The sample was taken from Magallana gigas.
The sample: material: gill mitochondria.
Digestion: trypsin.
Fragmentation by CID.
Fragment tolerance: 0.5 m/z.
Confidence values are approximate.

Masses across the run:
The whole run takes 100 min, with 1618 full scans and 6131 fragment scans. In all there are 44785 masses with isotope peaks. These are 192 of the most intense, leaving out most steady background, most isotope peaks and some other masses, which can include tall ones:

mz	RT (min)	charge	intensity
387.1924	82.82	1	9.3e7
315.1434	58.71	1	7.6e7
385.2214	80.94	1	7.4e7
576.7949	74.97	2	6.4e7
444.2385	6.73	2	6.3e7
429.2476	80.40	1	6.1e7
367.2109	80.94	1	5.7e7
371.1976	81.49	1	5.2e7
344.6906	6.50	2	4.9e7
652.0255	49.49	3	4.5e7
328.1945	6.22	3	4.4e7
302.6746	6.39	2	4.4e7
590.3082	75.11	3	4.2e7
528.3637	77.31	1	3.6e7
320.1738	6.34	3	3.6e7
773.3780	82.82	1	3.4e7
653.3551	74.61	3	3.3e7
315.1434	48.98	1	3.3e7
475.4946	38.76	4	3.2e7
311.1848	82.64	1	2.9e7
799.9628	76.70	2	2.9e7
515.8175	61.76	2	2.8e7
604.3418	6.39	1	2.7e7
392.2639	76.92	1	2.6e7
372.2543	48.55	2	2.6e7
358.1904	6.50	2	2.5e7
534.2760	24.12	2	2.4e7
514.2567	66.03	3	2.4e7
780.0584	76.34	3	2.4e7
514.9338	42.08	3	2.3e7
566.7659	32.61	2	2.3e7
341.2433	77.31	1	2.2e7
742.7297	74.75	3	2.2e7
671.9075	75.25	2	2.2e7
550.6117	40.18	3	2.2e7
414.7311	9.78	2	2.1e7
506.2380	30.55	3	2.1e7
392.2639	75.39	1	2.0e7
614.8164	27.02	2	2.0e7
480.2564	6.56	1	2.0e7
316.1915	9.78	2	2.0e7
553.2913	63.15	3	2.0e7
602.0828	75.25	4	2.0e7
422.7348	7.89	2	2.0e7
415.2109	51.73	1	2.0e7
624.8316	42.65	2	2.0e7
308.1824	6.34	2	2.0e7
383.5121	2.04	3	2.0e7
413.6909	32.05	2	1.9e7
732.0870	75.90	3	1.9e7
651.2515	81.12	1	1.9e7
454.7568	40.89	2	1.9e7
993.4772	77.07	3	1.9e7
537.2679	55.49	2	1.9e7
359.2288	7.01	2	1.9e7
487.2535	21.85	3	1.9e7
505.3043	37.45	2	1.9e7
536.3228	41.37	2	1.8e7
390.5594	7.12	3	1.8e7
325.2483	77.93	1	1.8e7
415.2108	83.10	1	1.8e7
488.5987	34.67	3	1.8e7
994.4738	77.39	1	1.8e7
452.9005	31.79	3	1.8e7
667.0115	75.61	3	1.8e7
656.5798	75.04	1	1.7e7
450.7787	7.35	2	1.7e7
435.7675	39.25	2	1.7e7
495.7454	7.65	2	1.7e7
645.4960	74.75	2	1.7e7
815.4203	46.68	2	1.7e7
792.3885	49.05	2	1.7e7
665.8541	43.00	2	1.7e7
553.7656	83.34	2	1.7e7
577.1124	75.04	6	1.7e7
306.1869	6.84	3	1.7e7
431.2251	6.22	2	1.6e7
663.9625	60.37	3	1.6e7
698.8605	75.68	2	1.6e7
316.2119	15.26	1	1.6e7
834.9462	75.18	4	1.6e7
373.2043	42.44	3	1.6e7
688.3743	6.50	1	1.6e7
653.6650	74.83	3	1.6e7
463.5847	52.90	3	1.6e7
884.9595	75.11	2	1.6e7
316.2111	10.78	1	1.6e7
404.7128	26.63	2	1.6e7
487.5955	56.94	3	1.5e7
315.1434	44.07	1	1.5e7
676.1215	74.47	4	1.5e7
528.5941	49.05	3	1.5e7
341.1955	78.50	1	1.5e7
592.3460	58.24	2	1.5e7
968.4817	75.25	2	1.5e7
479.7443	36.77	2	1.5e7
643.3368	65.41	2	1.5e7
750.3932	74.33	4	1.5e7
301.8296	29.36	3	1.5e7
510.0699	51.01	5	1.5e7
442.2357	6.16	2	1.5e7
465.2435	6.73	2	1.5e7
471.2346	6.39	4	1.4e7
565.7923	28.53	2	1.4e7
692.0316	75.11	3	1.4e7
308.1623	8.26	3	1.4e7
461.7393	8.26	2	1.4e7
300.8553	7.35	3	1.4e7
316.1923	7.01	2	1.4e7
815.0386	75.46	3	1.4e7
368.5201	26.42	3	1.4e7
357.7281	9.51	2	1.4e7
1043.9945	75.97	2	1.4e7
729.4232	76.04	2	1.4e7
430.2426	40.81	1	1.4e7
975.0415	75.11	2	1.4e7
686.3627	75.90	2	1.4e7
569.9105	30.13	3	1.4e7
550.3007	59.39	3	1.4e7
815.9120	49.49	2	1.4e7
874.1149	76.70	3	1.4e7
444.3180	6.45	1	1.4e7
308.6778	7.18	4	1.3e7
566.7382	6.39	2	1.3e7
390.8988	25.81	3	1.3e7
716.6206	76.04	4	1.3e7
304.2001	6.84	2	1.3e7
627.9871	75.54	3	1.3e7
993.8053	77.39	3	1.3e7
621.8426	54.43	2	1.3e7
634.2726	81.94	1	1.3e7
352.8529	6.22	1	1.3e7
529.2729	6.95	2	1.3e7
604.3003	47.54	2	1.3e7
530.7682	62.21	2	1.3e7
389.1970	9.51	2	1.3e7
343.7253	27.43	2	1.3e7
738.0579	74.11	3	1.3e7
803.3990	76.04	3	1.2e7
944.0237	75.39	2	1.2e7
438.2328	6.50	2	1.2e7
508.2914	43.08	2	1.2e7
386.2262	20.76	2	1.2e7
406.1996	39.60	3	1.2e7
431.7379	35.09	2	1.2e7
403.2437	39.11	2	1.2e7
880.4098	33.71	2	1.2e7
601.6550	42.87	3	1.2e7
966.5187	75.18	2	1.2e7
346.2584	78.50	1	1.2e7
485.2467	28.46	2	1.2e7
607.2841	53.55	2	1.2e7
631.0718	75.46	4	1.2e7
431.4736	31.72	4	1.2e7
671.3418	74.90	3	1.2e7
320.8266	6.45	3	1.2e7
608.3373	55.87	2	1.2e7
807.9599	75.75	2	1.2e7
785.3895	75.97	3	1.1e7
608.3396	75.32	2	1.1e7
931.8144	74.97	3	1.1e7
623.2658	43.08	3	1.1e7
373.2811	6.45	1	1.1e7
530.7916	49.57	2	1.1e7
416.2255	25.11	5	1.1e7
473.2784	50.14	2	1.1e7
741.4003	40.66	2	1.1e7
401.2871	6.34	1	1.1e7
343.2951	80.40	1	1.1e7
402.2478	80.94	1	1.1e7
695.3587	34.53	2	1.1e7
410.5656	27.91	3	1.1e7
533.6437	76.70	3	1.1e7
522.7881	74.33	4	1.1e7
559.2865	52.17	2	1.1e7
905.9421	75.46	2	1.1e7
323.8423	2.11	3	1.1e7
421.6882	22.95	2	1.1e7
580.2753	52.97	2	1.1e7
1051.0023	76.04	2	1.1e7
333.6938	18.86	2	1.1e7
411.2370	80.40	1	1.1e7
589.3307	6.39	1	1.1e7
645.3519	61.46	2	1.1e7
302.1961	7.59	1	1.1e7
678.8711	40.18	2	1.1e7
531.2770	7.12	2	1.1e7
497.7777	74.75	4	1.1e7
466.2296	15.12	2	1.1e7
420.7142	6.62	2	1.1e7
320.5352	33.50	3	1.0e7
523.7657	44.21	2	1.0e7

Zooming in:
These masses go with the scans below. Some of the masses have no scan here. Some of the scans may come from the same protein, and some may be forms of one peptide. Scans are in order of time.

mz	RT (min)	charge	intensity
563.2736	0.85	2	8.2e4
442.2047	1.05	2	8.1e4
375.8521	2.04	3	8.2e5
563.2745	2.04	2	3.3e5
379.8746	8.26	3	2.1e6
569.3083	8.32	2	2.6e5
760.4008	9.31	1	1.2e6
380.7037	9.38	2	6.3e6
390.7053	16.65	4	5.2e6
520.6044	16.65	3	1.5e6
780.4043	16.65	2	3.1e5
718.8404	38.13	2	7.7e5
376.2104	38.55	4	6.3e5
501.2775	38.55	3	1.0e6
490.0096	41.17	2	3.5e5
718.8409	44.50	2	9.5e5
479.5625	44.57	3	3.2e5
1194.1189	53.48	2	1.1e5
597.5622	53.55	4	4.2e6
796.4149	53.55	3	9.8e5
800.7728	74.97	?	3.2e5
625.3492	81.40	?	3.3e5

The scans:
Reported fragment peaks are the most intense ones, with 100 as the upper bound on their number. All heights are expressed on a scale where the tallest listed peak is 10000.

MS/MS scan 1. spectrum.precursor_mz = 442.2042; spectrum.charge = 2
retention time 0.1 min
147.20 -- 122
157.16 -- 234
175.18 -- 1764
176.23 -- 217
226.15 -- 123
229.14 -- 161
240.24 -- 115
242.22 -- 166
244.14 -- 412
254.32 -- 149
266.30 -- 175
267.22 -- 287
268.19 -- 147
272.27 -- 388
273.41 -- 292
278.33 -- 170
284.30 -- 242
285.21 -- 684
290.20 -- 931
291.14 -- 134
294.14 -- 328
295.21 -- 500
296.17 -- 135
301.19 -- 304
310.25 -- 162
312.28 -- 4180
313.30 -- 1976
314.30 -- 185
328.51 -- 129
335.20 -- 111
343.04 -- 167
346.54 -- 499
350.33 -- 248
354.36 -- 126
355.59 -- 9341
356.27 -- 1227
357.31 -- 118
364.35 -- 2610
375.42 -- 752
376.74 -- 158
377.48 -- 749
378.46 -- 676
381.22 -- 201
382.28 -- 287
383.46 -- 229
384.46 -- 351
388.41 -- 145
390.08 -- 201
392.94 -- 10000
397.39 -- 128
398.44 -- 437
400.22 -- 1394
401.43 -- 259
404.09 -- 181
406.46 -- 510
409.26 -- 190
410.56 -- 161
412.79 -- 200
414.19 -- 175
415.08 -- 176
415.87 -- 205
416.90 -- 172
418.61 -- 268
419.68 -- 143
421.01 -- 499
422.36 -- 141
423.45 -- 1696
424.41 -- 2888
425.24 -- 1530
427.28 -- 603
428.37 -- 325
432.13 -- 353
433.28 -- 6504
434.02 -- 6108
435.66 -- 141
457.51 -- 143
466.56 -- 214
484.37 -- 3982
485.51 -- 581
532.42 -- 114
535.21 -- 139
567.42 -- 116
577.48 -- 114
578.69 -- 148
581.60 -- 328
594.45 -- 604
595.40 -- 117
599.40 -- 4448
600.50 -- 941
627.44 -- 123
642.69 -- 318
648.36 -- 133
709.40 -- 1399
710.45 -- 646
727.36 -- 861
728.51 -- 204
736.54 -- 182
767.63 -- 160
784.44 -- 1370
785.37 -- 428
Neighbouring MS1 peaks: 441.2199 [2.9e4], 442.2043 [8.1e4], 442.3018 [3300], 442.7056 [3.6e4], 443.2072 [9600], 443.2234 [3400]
Marked peaks: y7++ (392.94) | prec-H2O++ (433.28) | y5 (599.40) | y4 (484.37) | y6++ (364.35) | y1 (175.18) | b7 (709.40) | b4 (400.22) | y7 (784.44) | y5 iso1 (600.50) | y2 (290.20) | y6 (727.36) | b3 (285.21) | b7 iso1 (710.45) | b6 (594.45) | y3 (427.28) | y4 iso1 (485.51) | y7 iso1 (785.37) | y2-H2O (272.27) | b4-H2O (382.28) | b3-H2O (267.22) | y6 iso1 (728.51) | b6 iso1 (595.40)
Interpretation: VGQDGHDR, probability 99%

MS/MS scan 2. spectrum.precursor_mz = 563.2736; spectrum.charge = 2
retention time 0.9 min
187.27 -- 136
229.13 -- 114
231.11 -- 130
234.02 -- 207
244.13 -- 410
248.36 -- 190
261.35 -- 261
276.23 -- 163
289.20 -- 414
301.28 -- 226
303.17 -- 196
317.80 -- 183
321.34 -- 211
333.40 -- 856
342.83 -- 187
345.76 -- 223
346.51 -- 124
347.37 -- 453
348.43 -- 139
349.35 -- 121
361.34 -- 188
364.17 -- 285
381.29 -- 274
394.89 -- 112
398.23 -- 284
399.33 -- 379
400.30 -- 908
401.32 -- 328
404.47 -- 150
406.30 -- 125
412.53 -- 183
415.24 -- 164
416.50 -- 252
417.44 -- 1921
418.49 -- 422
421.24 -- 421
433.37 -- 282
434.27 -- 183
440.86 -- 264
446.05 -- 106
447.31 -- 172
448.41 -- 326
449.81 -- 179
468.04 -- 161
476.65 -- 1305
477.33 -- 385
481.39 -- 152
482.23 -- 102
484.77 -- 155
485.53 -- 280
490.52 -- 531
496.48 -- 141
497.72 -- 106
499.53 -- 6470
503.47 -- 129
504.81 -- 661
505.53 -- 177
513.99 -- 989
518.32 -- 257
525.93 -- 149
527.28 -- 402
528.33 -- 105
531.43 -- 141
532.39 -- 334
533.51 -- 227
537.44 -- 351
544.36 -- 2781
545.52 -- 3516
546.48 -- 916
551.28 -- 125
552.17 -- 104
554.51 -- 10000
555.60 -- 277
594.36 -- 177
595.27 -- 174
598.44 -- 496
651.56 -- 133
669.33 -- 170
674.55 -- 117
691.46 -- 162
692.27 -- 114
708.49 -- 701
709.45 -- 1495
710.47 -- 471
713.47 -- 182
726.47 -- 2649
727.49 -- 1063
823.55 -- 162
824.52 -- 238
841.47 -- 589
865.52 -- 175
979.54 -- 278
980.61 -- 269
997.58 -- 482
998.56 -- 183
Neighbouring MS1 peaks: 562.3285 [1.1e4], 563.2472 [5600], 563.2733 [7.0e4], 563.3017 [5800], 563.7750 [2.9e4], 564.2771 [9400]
Relative to scan 1, the neutral mass is about 242.14 Da heavier. The peaks in common include scan 1's b4. Shifted by that mass, divided by the ion's charge: that scan's y1 to 417.44 (y4 here), y2 to 532.39 (y5 here), y4 to 726.47 (y7 here), y5 to 841.47 (y8 here), y7++ to 513.99 (y10++ here).
Marked peaks: prec-H2O++ (554.51) | y7 (726.47) | y4 (417.44) | b7 or y7-NH3 (709.45) | y7 iso1 (727.49) | y10++ (513.99) | b4 (400.30) | y7-H2O (708.49) | y8 (841.47) | y4 iso1 (418.49) | y4-H2O (399.33) | y5 (532.39) | b4 iso1 (401.32) | b10 (979.54) | y3 (261.35) | y8-NH3 (824.52)
Interpretation: VGQDGHDRGGK, probability 99%

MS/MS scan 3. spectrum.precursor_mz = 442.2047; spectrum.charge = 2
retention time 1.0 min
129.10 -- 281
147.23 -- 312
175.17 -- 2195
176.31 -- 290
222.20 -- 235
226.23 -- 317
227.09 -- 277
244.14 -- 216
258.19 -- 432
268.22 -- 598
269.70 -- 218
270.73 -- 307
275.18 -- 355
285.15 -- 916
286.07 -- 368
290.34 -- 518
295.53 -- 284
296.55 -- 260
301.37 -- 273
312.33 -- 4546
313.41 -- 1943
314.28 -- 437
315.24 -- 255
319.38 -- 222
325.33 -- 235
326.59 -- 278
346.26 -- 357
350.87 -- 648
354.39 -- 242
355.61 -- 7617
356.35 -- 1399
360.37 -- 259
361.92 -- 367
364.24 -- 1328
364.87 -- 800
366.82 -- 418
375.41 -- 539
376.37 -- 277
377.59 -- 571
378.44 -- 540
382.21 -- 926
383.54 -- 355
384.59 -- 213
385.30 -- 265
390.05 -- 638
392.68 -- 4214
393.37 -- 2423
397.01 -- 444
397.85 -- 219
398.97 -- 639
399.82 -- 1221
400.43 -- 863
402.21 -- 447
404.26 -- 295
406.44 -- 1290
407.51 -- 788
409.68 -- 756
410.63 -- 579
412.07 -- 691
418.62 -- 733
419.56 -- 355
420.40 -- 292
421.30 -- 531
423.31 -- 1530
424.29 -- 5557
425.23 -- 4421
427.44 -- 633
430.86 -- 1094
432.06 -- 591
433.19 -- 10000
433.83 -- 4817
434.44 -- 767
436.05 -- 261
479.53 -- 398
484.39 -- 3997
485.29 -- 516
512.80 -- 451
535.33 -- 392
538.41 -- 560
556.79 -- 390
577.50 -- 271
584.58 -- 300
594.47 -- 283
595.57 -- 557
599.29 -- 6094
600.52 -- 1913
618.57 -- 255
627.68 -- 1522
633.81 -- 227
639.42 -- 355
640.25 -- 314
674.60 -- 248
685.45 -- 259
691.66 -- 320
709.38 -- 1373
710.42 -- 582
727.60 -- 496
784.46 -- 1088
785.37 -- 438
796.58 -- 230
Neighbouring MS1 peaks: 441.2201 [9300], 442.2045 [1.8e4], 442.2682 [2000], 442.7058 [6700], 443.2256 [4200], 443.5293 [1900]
Same precursor as scan 1. Recurring here: that scan's b7, y1, y2, y4, y5, y6++, y7 and y7++.
Marked peaks: prec-H2O++ (433.19) | y5 (599.29) | y7++ (392.68) | y4 (484.39) | y1 (175.17) | b7 (709.38) | y6++ (364.24) | y7 (784.46) | b4-H2O (382.21) | b3 (285.15) | b4 (400.43) | b3-NH3 (268.22) | y2 (290.34) | y4 iso1 (485.29) | y7 iso1 (785.37) | b6 (594.47)
Interpretation: VGQDGHDR, probability 99%

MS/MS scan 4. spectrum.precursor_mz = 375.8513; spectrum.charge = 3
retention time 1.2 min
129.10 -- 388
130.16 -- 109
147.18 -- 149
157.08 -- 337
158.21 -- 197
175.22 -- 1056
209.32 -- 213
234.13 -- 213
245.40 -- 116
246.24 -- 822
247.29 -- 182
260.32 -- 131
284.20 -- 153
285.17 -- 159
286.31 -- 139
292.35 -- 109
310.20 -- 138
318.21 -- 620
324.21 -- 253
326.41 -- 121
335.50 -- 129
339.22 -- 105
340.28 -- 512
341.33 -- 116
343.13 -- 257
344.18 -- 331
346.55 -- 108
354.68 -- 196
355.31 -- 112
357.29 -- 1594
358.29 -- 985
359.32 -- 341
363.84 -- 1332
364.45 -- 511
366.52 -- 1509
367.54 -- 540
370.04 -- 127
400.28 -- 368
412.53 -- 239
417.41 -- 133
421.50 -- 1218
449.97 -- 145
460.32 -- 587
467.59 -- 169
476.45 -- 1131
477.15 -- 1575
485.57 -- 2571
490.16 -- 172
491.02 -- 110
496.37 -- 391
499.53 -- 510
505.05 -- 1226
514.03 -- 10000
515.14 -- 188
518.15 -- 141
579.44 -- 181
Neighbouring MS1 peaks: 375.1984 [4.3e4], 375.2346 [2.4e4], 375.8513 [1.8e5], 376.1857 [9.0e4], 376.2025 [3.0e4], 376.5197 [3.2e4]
Marked peaks: y10++ (514.03) | y9++ (485.57) | y7++ (363.84) | y8++ (421.50) | y9-H2O++ (476.45) | b2 (157.08) | y4++ (209.32)
Interpretation: VGQDGHDRGGK, probability 99%

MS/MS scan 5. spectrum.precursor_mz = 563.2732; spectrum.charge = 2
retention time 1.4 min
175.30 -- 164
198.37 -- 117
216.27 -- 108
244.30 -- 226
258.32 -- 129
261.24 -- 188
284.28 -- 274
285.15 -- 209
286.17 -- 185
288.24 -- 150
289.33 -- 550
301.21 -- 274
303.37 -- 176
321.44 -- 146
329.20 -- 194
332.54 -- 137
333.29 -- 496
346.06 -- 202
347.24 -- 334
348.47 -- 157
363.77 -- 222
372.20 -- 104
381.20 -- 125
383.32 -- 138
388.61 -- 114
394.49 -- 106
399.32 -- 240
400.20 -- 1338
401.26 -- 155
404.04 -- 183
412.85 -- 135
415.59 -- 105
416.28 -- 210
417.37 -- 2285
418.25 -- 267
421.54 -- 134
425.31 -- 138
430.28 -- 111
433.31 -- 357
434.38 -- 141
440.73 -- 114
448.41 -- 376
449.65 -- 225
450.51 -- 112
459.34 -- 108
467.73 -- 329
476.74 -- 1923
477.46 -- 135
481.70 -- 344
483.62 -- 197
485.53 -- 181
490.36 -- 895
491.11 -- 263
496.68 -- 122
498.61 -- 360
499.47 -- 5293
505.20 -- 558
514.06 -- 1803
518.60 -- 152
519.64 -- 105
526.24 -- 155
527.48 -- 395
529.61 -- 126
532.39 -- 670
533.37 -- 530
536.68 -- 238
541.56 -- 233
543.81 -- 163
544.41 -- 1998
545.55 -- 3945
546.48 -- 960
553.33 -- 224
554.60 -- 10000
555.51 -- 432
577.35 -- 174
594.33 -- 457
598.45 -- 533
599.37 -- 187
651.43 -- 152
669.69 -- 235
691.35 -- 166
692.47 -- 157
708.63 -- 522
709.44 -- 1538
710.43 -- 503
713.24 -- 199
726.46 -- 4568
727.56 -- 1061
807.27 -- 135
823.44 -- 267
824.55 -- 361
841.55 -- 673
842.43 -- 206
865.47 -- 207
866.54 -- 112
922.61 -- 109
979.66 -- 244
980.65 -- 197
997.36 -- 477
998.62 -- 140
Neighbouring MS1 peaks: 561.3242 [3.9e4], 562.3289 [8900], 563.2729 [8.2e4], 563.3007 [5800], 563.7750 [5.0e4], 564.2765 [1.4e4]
The same precursor as scan 2. Recurring here: that scan's b4, b10, y4, y5, y7, y8 and y10++.
Marked peaks: prec-H2O++ (554.60) | y7 (726.46) | y4 (417.37) | y10++ (514.06) | b7 or y7-NH3 (709.44) | b4 (400.20) | y7 iso1 (727.56) | b10++ (490.36) | y8 (841.55) | y5 (532.39) | b6 (594.33) | y8-NH3 (824.55) | y4 iso1 (418.25) | y8-H2O (823.44) | b10 (979.66) | y4-H2O (399.32) | y3-NH3 (244.30) | y7++ (363.77) | b8 (865.47) | y8 iso1 (842.43) | b4 iso1 (401.26) | b8 iso1 (866.54)
Interpretation: VGQDGHDRGGK, probability 99%

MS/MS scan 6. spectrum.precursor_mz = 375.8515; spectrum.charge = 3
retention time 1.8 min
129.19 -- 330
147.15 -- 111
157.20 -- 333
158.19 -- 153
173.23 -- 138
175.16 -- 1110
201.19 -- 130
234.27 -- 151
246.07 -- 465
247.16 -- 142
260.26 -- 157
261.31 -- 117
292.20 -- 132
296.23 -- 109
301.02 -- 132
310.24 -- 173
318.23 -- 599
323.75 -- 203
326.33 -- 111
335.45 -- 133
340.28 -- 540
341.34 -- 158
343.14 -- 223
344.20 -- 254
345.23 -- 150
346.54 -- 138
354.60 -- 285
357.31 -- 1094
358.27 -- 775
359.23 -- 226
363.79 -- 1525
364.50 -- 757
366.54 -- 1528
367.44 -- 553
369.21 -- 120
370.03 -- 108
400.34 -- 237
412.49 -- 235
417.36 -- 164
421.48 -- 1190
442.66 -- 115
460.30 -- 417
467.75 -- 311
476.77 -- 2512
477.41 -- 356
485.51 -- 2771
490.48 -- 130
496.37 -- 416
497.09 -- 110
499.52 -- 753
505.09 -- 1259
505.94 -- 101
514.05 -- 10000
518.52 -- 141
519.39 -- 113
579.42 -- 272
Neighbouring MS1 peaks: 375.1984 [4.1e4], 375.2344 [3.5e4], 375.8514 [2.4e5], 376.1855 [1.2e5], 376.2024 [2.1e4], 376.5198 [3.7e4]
Same precursor as scan 4. The peaks in common include scan 4's b2, y7++, y8++, y9++ and y10++.
Marked peaks: y10++ (514.05) | y9++ (485.51) | y7++ (363.79) | y10-H2O++ or y10-NH3++ (505.09) | y8++ (421.48) | b2 (157.20)
Interpretation: VGQDGHDRGGK, probability 99%

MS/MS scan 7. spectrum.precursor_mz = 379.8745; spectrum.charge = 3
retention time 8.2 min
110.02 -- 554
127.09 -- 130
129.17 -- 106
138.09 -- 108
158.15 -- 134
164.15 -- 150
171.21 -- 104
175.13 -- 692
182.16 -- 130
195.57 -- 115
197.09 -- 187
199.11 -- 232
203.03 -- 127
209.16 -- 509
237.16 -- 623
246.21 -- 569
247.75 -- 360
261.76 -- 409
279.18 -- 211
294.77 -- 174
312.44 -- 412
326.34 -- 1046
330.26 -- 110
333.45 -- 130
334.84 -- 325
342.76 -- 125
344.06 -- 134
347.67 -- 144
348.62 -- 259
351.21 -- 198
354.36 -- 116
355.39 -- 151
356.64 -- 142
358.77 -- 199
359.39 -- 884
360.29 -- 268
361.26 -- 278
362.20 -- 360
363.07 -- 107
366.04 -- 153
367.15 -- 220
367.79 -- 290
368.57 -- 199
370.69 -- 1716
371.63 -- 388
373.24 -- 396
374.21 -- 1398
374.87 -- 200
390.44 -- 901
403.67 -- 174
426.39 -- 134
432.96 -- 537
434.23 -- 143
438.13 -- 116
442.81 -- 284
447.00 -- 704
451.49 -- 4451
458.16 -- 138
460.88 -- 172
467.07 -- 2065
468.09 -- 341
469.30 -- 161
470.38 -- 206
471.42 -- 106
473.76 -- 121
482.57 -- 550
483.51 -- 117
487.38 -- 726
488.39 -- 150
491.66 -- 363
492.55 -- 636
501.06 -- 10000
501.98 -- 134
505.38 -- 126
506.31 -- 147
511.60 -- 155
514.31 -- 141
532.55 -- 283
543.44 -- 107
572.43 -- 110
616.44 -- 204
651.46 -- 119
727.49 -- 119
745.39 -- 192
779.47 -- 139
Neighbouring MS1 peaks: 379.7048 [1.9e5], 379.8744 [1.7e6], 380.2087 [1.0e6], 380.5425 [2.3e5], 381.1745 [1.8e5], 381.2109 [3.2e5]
Marked peaks: y8++ (501.06) | y7++ (451.49) | prec-H2O+++ (374.21) | b5++ (326.34) | b6++ (390.44) | y3 (359.39) | y4 (487.38) | b7++ (447.00) | y1 (175.13) | b2 (237.16) | y2 (246.21) | a2 (209.16) | b4++ (261.76) | y6++ (373.24) | y3 iso1 (360.29) | y5 (616.44) | y4 iso1 (488.39)
Interpretation: HVREEQIAR, probability 99%

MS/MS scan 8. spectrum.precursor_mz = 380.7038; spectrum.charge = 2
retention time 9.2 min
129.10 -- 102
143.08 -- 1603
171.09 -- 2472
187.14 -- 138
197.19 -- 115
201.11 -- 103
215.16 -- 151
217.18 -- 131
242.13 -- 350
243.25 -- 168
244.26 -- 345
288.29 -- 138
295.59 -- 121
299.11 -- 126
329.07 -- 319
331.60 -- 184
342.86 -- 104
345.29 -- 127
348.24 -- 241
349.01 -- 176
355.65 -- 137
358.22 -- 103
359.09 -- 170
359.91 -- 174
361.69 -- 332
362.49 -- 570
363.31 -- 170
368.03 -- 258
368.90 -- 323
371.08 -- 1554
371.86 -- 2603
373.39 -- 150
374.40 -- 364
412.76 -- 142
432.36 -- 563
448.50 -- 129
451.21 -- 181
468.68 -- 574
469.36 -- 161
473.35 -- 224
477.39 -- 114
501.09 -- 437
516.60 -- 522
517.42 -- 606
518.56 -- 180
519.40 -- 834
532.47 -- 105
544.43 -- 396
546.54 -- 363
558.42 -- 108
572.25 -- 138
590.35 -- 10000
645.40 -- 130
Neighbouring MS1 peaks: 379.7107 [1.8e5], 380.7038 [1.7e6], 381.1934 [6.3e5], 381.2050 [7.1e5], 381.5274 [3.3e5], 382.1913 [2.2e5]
Marked peaks: y6 (590.35) | prec-H2O++ (371.86) | b2 (171.09) | a2 (143.08) | y5 (519.40) | b6 (517.42) | y4 (432.36) | b3 (242.13) | y2 (244.26) | b4 (329.07) | b6 iso1 (518.56)
Interpretation: AVASGMPK, probability 99%

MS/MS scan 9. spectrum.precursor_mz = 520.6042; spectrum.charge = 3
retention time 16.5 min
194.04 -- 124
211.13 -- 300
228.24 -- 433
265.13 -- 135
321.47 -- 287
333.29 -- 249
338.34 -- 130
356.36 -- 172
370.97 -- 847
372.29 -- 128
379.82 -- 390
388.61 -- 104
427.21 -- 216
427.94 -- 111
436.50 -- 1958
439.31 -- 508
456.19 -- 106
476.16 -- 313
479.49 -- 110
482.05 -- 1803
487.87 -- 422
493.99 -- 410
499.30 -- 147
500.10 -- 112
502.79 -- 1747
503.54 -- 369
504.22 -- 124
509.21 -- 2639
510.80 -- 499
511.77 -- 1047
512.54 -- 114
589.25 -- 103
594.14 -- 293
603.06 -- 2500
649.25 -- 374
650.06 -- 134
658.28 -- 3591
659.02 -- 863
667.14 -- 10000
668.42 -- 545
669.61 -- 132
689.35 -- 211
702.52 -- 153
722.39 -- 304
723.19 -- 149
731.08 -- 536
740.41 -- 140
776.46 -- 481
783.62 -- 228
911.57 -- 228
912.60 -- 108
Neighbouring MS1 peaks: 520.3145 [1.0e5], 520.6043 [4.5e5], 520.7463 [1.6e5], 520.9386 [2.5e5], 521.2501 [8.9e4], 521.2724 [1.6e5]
Marked peaks: y11++ (667.14) | y11-H2O++ or y11-NH3++ (658.28) | y10++ (603.06) | y7++ (436.50) | y12-H2O+++ or y12-NH3+++ (482.05) | y12++ (731.08) | b2 (228.24) | y12+++ (487.87) | y8++ (493.99) | b2-NH3 (211.13) | y5++ (321.47) | b6 (689.35)
Interpretation: VQQFADTEGRRPR, probability 99%

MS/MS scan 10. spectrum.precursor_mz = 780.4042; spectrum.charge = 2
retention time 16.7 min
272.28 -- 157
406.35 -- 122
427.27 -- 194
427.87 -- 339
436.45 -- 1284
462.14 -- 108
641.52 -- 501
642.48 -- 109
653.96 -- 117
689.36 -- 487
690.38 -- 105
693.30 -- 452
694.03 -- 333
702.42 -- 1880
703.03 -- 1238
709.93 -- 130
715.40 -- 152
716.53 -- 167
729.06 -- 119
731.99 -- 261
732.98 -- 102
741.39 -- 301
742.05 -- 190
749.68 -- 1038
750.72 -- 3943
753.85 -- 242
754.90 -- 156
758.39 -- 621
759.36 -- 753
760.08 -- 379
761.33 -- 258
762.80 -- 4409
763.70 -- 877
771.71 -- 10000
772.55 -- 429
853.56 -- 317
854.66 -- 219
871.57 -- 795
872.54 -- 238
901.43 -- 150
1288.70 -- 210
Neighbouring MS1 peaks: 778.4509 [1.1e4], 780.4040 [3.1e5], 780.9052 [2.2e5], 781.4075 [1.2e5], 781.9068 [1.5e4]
Marked peaks: prec-H2O++ (771.71) | y7++ (436.45) | y7 (871.57) | y5 (641.52) | b6 (689.36) | y7-H2O (853.56) | y7 iso1 (872.54) | y7-H2O iso1 (854.66) | b11 (1288.70) | y2 (272.28) | b8-H2O (901.43) | y5 iso1 (642.48) | b6 iso1 (690.38)
Interpretation: VQQFADTEGRRPR, probability 90%

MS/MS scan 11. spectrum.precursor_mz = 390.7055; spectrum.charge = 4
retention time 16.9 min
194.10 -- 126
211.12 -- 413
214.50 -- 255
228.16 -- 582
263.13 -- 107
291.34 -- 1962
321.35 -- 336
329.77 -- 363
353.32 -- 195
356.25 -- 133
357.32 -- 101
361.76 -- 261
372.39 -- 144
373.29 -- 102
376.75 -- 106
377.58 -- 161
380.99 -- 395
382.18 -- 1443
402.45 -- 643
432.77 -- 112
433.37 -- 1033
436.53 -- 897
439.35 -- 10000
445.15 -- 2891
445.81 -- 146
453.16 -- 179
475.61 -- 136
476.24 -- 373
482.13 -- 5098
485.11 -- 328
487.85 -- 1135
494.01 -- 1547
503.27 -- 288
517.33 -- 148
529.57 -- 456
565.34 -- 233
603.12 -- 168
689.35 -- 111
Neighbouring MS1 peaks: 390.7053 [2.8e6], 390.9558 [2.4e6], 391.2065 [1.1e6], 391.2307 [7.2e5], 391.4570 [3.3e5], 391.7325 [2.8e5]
Same neutral mass as scan 9, at another charge and at about the same time. Shared peaks include that scan's b2, y5++, y7++, y8++ and y12+++.
Marked peaks: y11+++ (445.15) | y7+++ (291.34) | y8++ (494.01) | y12+++ (487.85) | y7++ (436.53) | y10+++ (402.45) | b2 (228.16) | y9++ (529.57) | b2-NH3 (211.12) | y8+++ (329.77) | y5++ (321.35) | b4 (503.27)
Interpretation: VQQFADTEGRRPR, probability 99%

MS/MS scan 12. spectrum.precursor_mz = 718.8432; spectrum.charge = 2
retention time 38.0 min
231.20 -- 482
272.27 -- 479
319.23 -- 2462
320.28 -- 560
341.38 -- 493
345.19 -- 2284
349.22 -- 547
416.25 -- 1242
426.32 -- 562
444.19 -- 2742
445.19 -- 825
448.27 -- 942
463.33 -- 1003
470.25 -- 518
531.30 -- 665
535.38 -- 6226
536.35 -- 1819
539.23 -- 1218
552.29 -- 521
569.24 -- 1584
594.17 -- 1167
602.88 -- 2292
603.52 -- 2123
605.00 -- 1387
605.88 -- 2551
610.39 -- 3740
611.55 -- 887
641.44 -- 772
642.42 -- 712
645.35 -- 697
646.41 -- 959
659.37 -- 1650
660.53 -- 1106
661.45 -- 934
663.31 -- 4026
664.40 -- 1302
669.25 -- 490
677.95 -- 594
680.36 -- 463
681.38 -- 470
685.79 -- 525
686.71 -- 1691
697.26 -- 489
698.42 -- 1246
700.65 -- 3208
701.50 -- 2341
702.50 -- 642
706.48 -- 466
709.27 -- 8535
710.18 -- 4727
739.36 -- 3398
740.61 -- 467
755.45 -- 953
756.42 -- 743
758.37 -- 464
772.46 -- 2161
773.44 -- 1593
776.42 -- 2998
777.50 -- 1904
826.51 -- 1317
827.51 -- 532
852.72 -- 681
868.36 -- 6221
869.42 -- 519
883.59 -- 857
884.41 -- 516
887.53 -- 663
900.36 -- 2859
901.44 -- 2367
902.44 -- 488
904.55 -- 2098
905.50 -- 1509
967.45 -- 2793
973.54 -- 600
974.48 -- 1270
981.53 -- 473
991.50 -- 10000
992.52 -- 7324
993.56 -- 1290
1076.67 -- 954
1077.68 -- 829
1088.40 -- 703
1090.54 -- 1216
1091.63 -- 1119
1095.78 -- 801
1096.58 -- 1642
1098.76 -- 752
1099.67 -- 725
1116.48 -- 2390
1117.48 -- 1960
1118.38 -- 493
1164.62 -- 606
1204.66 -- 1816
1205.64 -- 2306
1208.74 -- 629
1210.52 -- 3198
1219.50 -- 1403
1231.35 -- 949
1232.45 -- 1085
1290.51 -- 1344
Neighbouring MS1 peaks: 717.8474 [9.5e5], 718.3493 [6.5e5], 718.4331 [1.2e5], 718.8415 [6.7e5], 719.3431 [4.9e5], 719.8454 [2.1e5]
Marked peaks: y8 (868.36) | y6 (610.39) | y7 (739.36) | y11 (1210.52) | y9 (967.45) | y11++ (605.88) | y10 (1096.58) | b5 (569.24) | b11 (1219.50) | b12 (1290.51) | b8 (974.48) | b6 (698.42) | y5 (463.33) | y6 iso1 (611.55) | b10 (1088.40) | y3 (349.22) | b5-NH3 (552.29) | y8 iso1 (869.42) | b4 (470.25) | b3 (341.38) | b6-NH3 (681.38) | b6-H2O (680.36)
Interpretation: LINEVEEM(ox)GGMAK, probability 99%

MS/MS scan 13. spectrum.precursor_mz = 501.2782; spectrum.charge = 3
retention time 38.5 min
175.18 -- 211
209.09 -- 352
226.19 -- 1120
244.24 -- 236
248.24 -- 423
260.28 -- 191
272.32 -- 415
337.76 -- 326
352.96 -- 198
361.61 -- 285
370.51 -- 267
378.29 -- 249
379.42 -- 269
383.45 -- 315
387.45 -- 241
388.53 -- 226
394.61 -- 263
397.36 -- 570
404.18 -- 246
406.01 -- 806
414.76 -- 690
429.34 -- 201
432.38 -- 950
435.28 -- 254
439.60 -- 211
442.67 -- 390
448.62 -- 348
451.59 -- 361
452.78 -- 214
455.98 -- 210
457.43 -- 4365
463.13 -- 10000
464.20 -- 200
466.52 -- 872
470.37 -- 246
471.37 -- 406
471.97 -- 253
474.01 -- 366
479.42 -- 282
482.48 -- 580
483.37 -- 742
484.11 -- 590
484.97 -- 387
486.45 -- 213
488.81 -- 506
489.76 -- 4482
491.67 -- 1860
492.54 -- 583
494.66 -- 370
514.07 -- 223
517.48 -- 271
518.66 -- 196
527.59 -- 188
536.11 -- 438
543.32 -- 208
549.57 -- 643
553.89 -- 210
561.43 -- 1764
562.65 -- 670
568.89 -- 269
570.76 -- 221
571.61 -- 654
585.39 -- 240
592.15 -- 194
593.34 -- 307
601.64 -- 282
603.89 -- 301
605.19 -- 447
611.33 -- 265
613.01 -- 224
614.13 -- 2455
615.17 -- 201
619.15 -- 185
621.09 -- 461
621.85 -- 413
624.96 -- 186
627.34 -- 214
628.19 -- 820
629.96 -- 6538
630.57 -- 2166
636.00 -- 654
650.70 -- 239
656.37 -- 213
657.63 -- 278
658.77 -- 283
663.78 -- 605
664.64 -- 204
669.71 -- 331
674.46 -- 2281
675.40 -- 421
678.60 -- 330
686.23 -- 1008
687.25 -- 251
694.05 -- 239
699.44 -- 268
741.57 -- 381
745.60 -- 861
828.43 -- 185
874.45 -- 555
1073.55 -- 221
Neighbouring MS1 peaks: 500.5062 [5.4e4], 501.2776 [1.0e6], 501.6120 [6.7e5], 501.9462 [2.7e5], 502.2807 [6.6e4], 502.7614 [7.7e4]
Marked peaks: y13+++ (463.13) | y12++ (629.96) | y6 (674.46) | y5 (561.43) | b2-H2O (226.19) | y4 (432.38) | y7 (745.60) | b12++ (628.19) | b8-H2O++ (406.01) | b5-NH3 (483.37) | y2 (248.24) | y6 iso1 (675.40) | b9++ (471.37) | b2 (244.24) | b4 (429.34) | b8 (828.43)
Interpretation: DKGKAQEALEAITK, probability 99%

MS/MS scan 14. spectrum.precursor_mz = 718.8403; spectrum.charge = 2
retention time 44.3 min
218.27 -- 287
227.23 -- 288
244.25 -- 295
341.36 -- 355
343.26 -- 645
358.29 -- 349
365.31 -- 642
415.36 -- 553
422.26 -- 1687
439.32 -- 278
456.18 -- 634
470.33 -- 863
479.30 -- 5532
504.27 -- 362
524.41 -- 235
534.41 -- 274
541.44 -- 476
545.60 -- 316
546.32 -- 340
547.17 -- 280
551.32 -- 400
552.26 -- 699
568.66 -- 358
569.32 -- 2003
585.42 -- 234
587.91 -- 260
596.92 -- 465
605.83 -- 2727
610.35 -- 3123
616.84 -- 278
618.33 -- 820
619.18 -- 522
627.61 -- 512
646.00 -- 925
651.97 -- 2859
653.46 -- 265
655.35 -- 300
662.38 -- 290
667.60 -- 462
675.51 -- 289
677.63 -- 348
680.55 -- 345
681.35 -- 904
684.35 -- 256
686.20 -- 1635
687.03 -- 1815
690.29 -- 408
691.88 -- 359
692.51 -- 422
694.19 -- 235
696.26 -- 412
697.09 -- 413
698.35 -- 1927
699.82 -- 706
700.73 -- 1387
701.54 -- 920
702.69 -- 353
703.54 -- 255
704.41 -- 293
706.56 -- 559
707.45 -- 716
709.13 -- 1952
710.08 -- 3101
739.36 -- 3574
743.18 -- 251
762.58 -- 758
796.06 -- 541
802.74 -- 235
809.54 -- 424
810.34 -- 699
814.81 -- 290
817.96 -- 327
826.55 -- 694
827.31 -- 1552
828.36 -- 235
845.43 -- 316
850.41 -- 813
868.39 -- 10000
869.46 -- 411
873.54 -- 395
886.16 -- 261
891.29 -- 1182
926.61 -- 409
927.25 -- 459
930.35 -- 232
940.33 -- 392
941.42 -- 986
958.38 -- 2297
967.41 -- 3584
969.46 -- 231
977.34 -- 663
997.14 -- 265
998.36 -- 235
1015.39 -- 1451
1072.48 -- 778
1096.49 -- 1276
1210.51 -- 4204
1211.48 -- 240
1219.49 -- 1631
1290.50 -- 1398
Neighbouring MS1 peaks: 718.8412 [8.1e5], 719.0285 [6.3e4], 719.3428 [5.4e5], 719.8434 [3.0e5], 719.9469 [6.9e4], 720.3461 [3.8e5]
Same precursor as scan 12, but 6 min later. A modification may sit on another residue here, which would move the fragments between the two sites. Recurring here: scan 12's b12, y6, y7, y8, y9, y10, y11 and y11++.
Marked peaks: y8 (868.39) | y5 (479.30) | y11 (1210.51) | y9 (967.41) | y7 (739.36) | y6 (610.35) | prec-H2O++ (710.08) | y11++ (605.83) | b8 (958.38) | b5 (569.32) | b6 (698.35) | y4 (422.26) | b11 (1219.49) | b7 (827.31) | b9 (1015.39) | b12 (1290.50) | y10 (1096.49) | b8-NH3 (941.42) | b6-NH3 (681.35) | b4 (470.33) | y8-H2O (850.41) | b10 (1072.48) | b5-NH3 (552.26) | b7-NH3 (810.34) | y3 (365.31) | b7-H2O (809.54) | y8 iso1 (869.46) | b5-H2O (551.32) | b3 (341.36) | b2 (227.23) | y2 (218.27) | y11 iso1 (1211.48) | b7 iso1 (828.36)
Interpretation: LINEVEEMGGM(ox)AK, probability 99%

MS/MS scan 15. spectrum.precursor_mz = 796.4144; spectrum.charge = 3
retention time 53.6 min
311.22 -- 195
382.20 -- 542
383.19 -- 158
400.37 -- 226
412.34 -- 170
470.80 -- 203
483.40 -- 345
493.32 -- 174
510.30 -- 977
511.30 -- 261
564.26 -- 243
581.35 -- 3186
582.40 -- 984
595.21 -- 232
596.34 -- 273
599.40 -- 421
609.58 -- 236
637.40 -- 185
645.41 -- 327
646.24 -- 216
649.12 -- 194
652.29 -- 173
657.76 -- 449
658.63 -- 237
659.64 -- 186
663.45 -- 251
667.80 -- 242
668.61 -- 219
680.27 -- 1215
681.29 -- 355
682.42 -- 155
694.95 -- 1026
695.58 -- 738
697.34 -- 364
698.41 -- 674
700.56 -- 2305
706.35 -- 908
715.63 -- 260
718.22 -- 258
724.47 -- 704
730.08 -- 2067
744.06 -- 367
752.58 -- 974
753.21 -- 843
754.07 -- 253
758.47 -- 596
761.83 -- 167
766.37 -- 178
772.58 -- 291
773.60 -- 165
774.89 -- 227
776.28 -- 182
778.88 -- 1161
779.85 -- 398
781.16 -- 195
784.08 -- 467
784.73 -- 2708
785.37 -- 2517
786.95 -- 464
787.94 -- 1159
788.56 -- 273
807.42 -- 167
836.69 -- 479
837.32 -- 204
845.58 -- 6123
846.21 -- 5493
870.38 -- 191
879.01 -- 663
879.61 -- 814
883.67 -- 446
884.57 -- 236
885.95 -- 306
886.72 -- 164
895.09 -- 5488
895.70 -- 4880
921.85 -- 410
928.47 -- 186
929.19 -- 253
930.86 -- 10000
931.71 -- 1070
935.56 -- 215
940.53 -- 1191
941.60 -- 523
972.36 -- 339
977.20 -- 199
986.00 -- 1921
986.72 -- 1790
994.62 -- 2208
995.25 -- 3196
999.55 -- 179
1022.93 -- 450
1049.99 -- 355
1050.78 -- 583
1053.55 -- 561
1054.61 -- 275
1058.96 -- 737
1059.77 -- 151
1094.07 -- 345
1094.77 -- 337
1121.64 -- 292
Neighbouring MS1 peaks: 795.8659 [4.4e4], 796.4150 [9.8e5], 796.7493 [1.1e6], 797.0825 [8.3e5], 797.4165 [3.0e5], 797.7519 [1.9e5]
Marked peaks: y19++ (930.86) | y17++ (845.58) | b17++ (846.21) | y18++ (895.09) | b6-H2O (581.35) | a8 (785.37) | y20++ (994.62) | y22+++ (730.08) | y20-NH3++ or y20-H2O++ (986.00) | b7-H2O or y7-NH3 (680.27) | y10 (940.53) | y16++ (787.94) | y14++ (694.95) | b6-H2O iso1 (582.40) | b5-H2O (510.30) | y15++ (752.58) | y21+++ (706.35) | b15++ (753.21) | b7 (698.41) | y11 (1053.55) | b4-H2O (382.20) | y10 iso1 (941.60) | b6 (599.40) | y7 (697.34) | y5 (483.40) | y22++ (1094.07) | y13++ (645.41) | y11 iso1 (1054.61) | y6 (596.34) | b4-H2O iso1 (383.19)
Interpretation: EAAQQAVDADVHVLGVSTLAAGHK, probability 99%

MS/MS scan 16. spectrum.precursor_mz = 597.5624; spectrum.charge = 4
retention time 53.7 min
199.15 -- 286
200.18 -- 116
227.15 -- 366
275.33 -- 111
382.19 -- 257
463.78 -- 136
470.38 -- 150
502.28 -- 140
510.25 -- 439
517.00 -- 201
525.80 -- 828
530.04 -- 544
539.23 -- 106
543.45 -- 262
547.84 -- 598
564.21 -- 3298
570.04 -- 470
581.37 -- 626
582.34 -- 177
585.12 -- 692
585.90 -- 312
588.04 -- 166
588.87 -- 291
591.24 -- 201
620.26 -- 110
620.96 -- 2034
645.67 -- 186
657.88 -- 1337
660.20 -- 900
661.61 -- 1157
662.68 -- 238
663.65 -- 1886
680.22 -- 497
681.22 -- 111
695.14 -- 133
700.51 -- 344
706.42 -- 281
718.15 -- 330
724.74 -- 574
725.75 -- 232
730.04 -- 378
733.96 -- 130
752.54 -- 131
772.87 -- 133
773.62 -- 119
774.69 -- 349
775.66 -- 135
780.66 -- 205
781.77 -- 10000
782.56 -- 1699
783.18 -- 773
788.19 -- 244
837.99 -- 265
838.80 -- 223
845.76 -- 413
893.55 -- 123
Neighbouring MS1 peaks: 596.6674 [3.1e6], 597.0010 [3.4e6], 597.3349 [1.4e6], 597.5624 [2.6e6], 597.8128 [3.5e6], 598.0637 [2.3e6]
Marked peaks: y17+++ (564.21) | y19+++ (620.96) | y20+++ (663.65) | y16+++ (525.80) | b6-H2O (581.37) | b5-H2O (510.25) | b4-H2O (382.19) | y16++ (788.19) | b6-H2O iso1 (582.34)
Interpretation: EAAQQAVDADVHVLGVSTLAAGHK, probability 99%

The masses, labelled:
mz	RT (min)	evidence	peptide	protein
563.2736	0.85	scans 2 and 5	VGQDGHDRGGK	methylmalonyl-CoA mutase (K1QE55)
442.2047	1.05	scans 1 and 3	VGQDGHDR	methylmalonyl-CoA mutase (K1QE55)
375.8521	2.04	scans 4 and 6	VGQDGHDRGGK	methylmalonyl-CoA mutase (K1QE55)
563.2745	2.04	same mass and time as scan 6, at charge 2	VGQDGHDRGGK	methylmalonyl-CoA mutase (K1QE55)
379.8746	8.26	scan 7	HVREEQIAR	methylmalonyl-CoA mutase (K1QE55)
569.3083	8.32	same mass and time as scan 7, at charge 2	HVREEQIAR	methylmalonyl-CoA mutase (K1QE55)
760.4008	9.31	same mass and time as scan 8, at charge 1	AVASGMPK	methylmalonyl-CoA mutase (K1QE55)
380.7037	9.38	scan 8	AVASGMPK	methylmalonyl-CoA mutase (K1QE55)
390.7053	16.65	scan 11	VQQFADTEGRRPR	methylmalonyl-CoA mutase (K1QE55)
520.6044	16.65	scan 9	VQQFADTEGRRPR	methylmalonyl-CoA mutase (K1QE55)
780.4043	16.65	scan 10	VQQFADTEGRRPR	methylmalonyl-CoA mutase (K1QE55)
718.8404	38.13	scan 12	LINEVEEM(ox)GGMAK	methylmalonyl-CoA mutase (K1QE55)
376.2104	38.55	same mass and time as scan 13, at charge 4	DKGKAQEALEAITK	methylmalonyl-CoA mutase (K1QE55)
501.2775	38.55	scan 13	DKGKAQEALEAITK	methylmalonyl-CoA mutase (K1QE55)
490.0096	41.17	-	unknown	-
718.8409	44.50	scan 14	LINEVEEMGGM(ox)AK	methylmalonyl-CoA mutase (K1QE55)
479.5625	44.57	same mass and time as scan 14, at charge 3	LINEVEEMGGM(ox)AK	methylmalonyl-CoA mutase (K1QE55)
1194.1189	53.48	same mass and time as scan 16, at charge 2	EAAQQAVDADVHVLGVSTLAAGHK	methylmalonyl-CoA mutase (K1QE55)
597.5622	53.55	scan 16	EAAQQAVDADVHVLGVSTLAAGHK	methylmalonyl-CoA mutase (K1QE55)
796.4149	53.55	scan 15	EAAQQAVDADVHVLGVSTLAAGHK	methylmalonyl-CoA mutase (K1QE55)
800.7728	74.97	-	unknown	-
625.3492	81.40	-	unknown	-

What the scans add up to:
- Scans 1, 2, 3, 4, 5, 6, 7, 8, 9, 10, 11, 12, 13, 14, 15 and 16: 8 peptides of methylmalonyl-CoA mutase (CGI_10009501, K1QE55, Magallana gigas). These scans cover residues 432-452, 496-504, 513-526, 591-603, 609-619 and 643-666 of its 741 residues.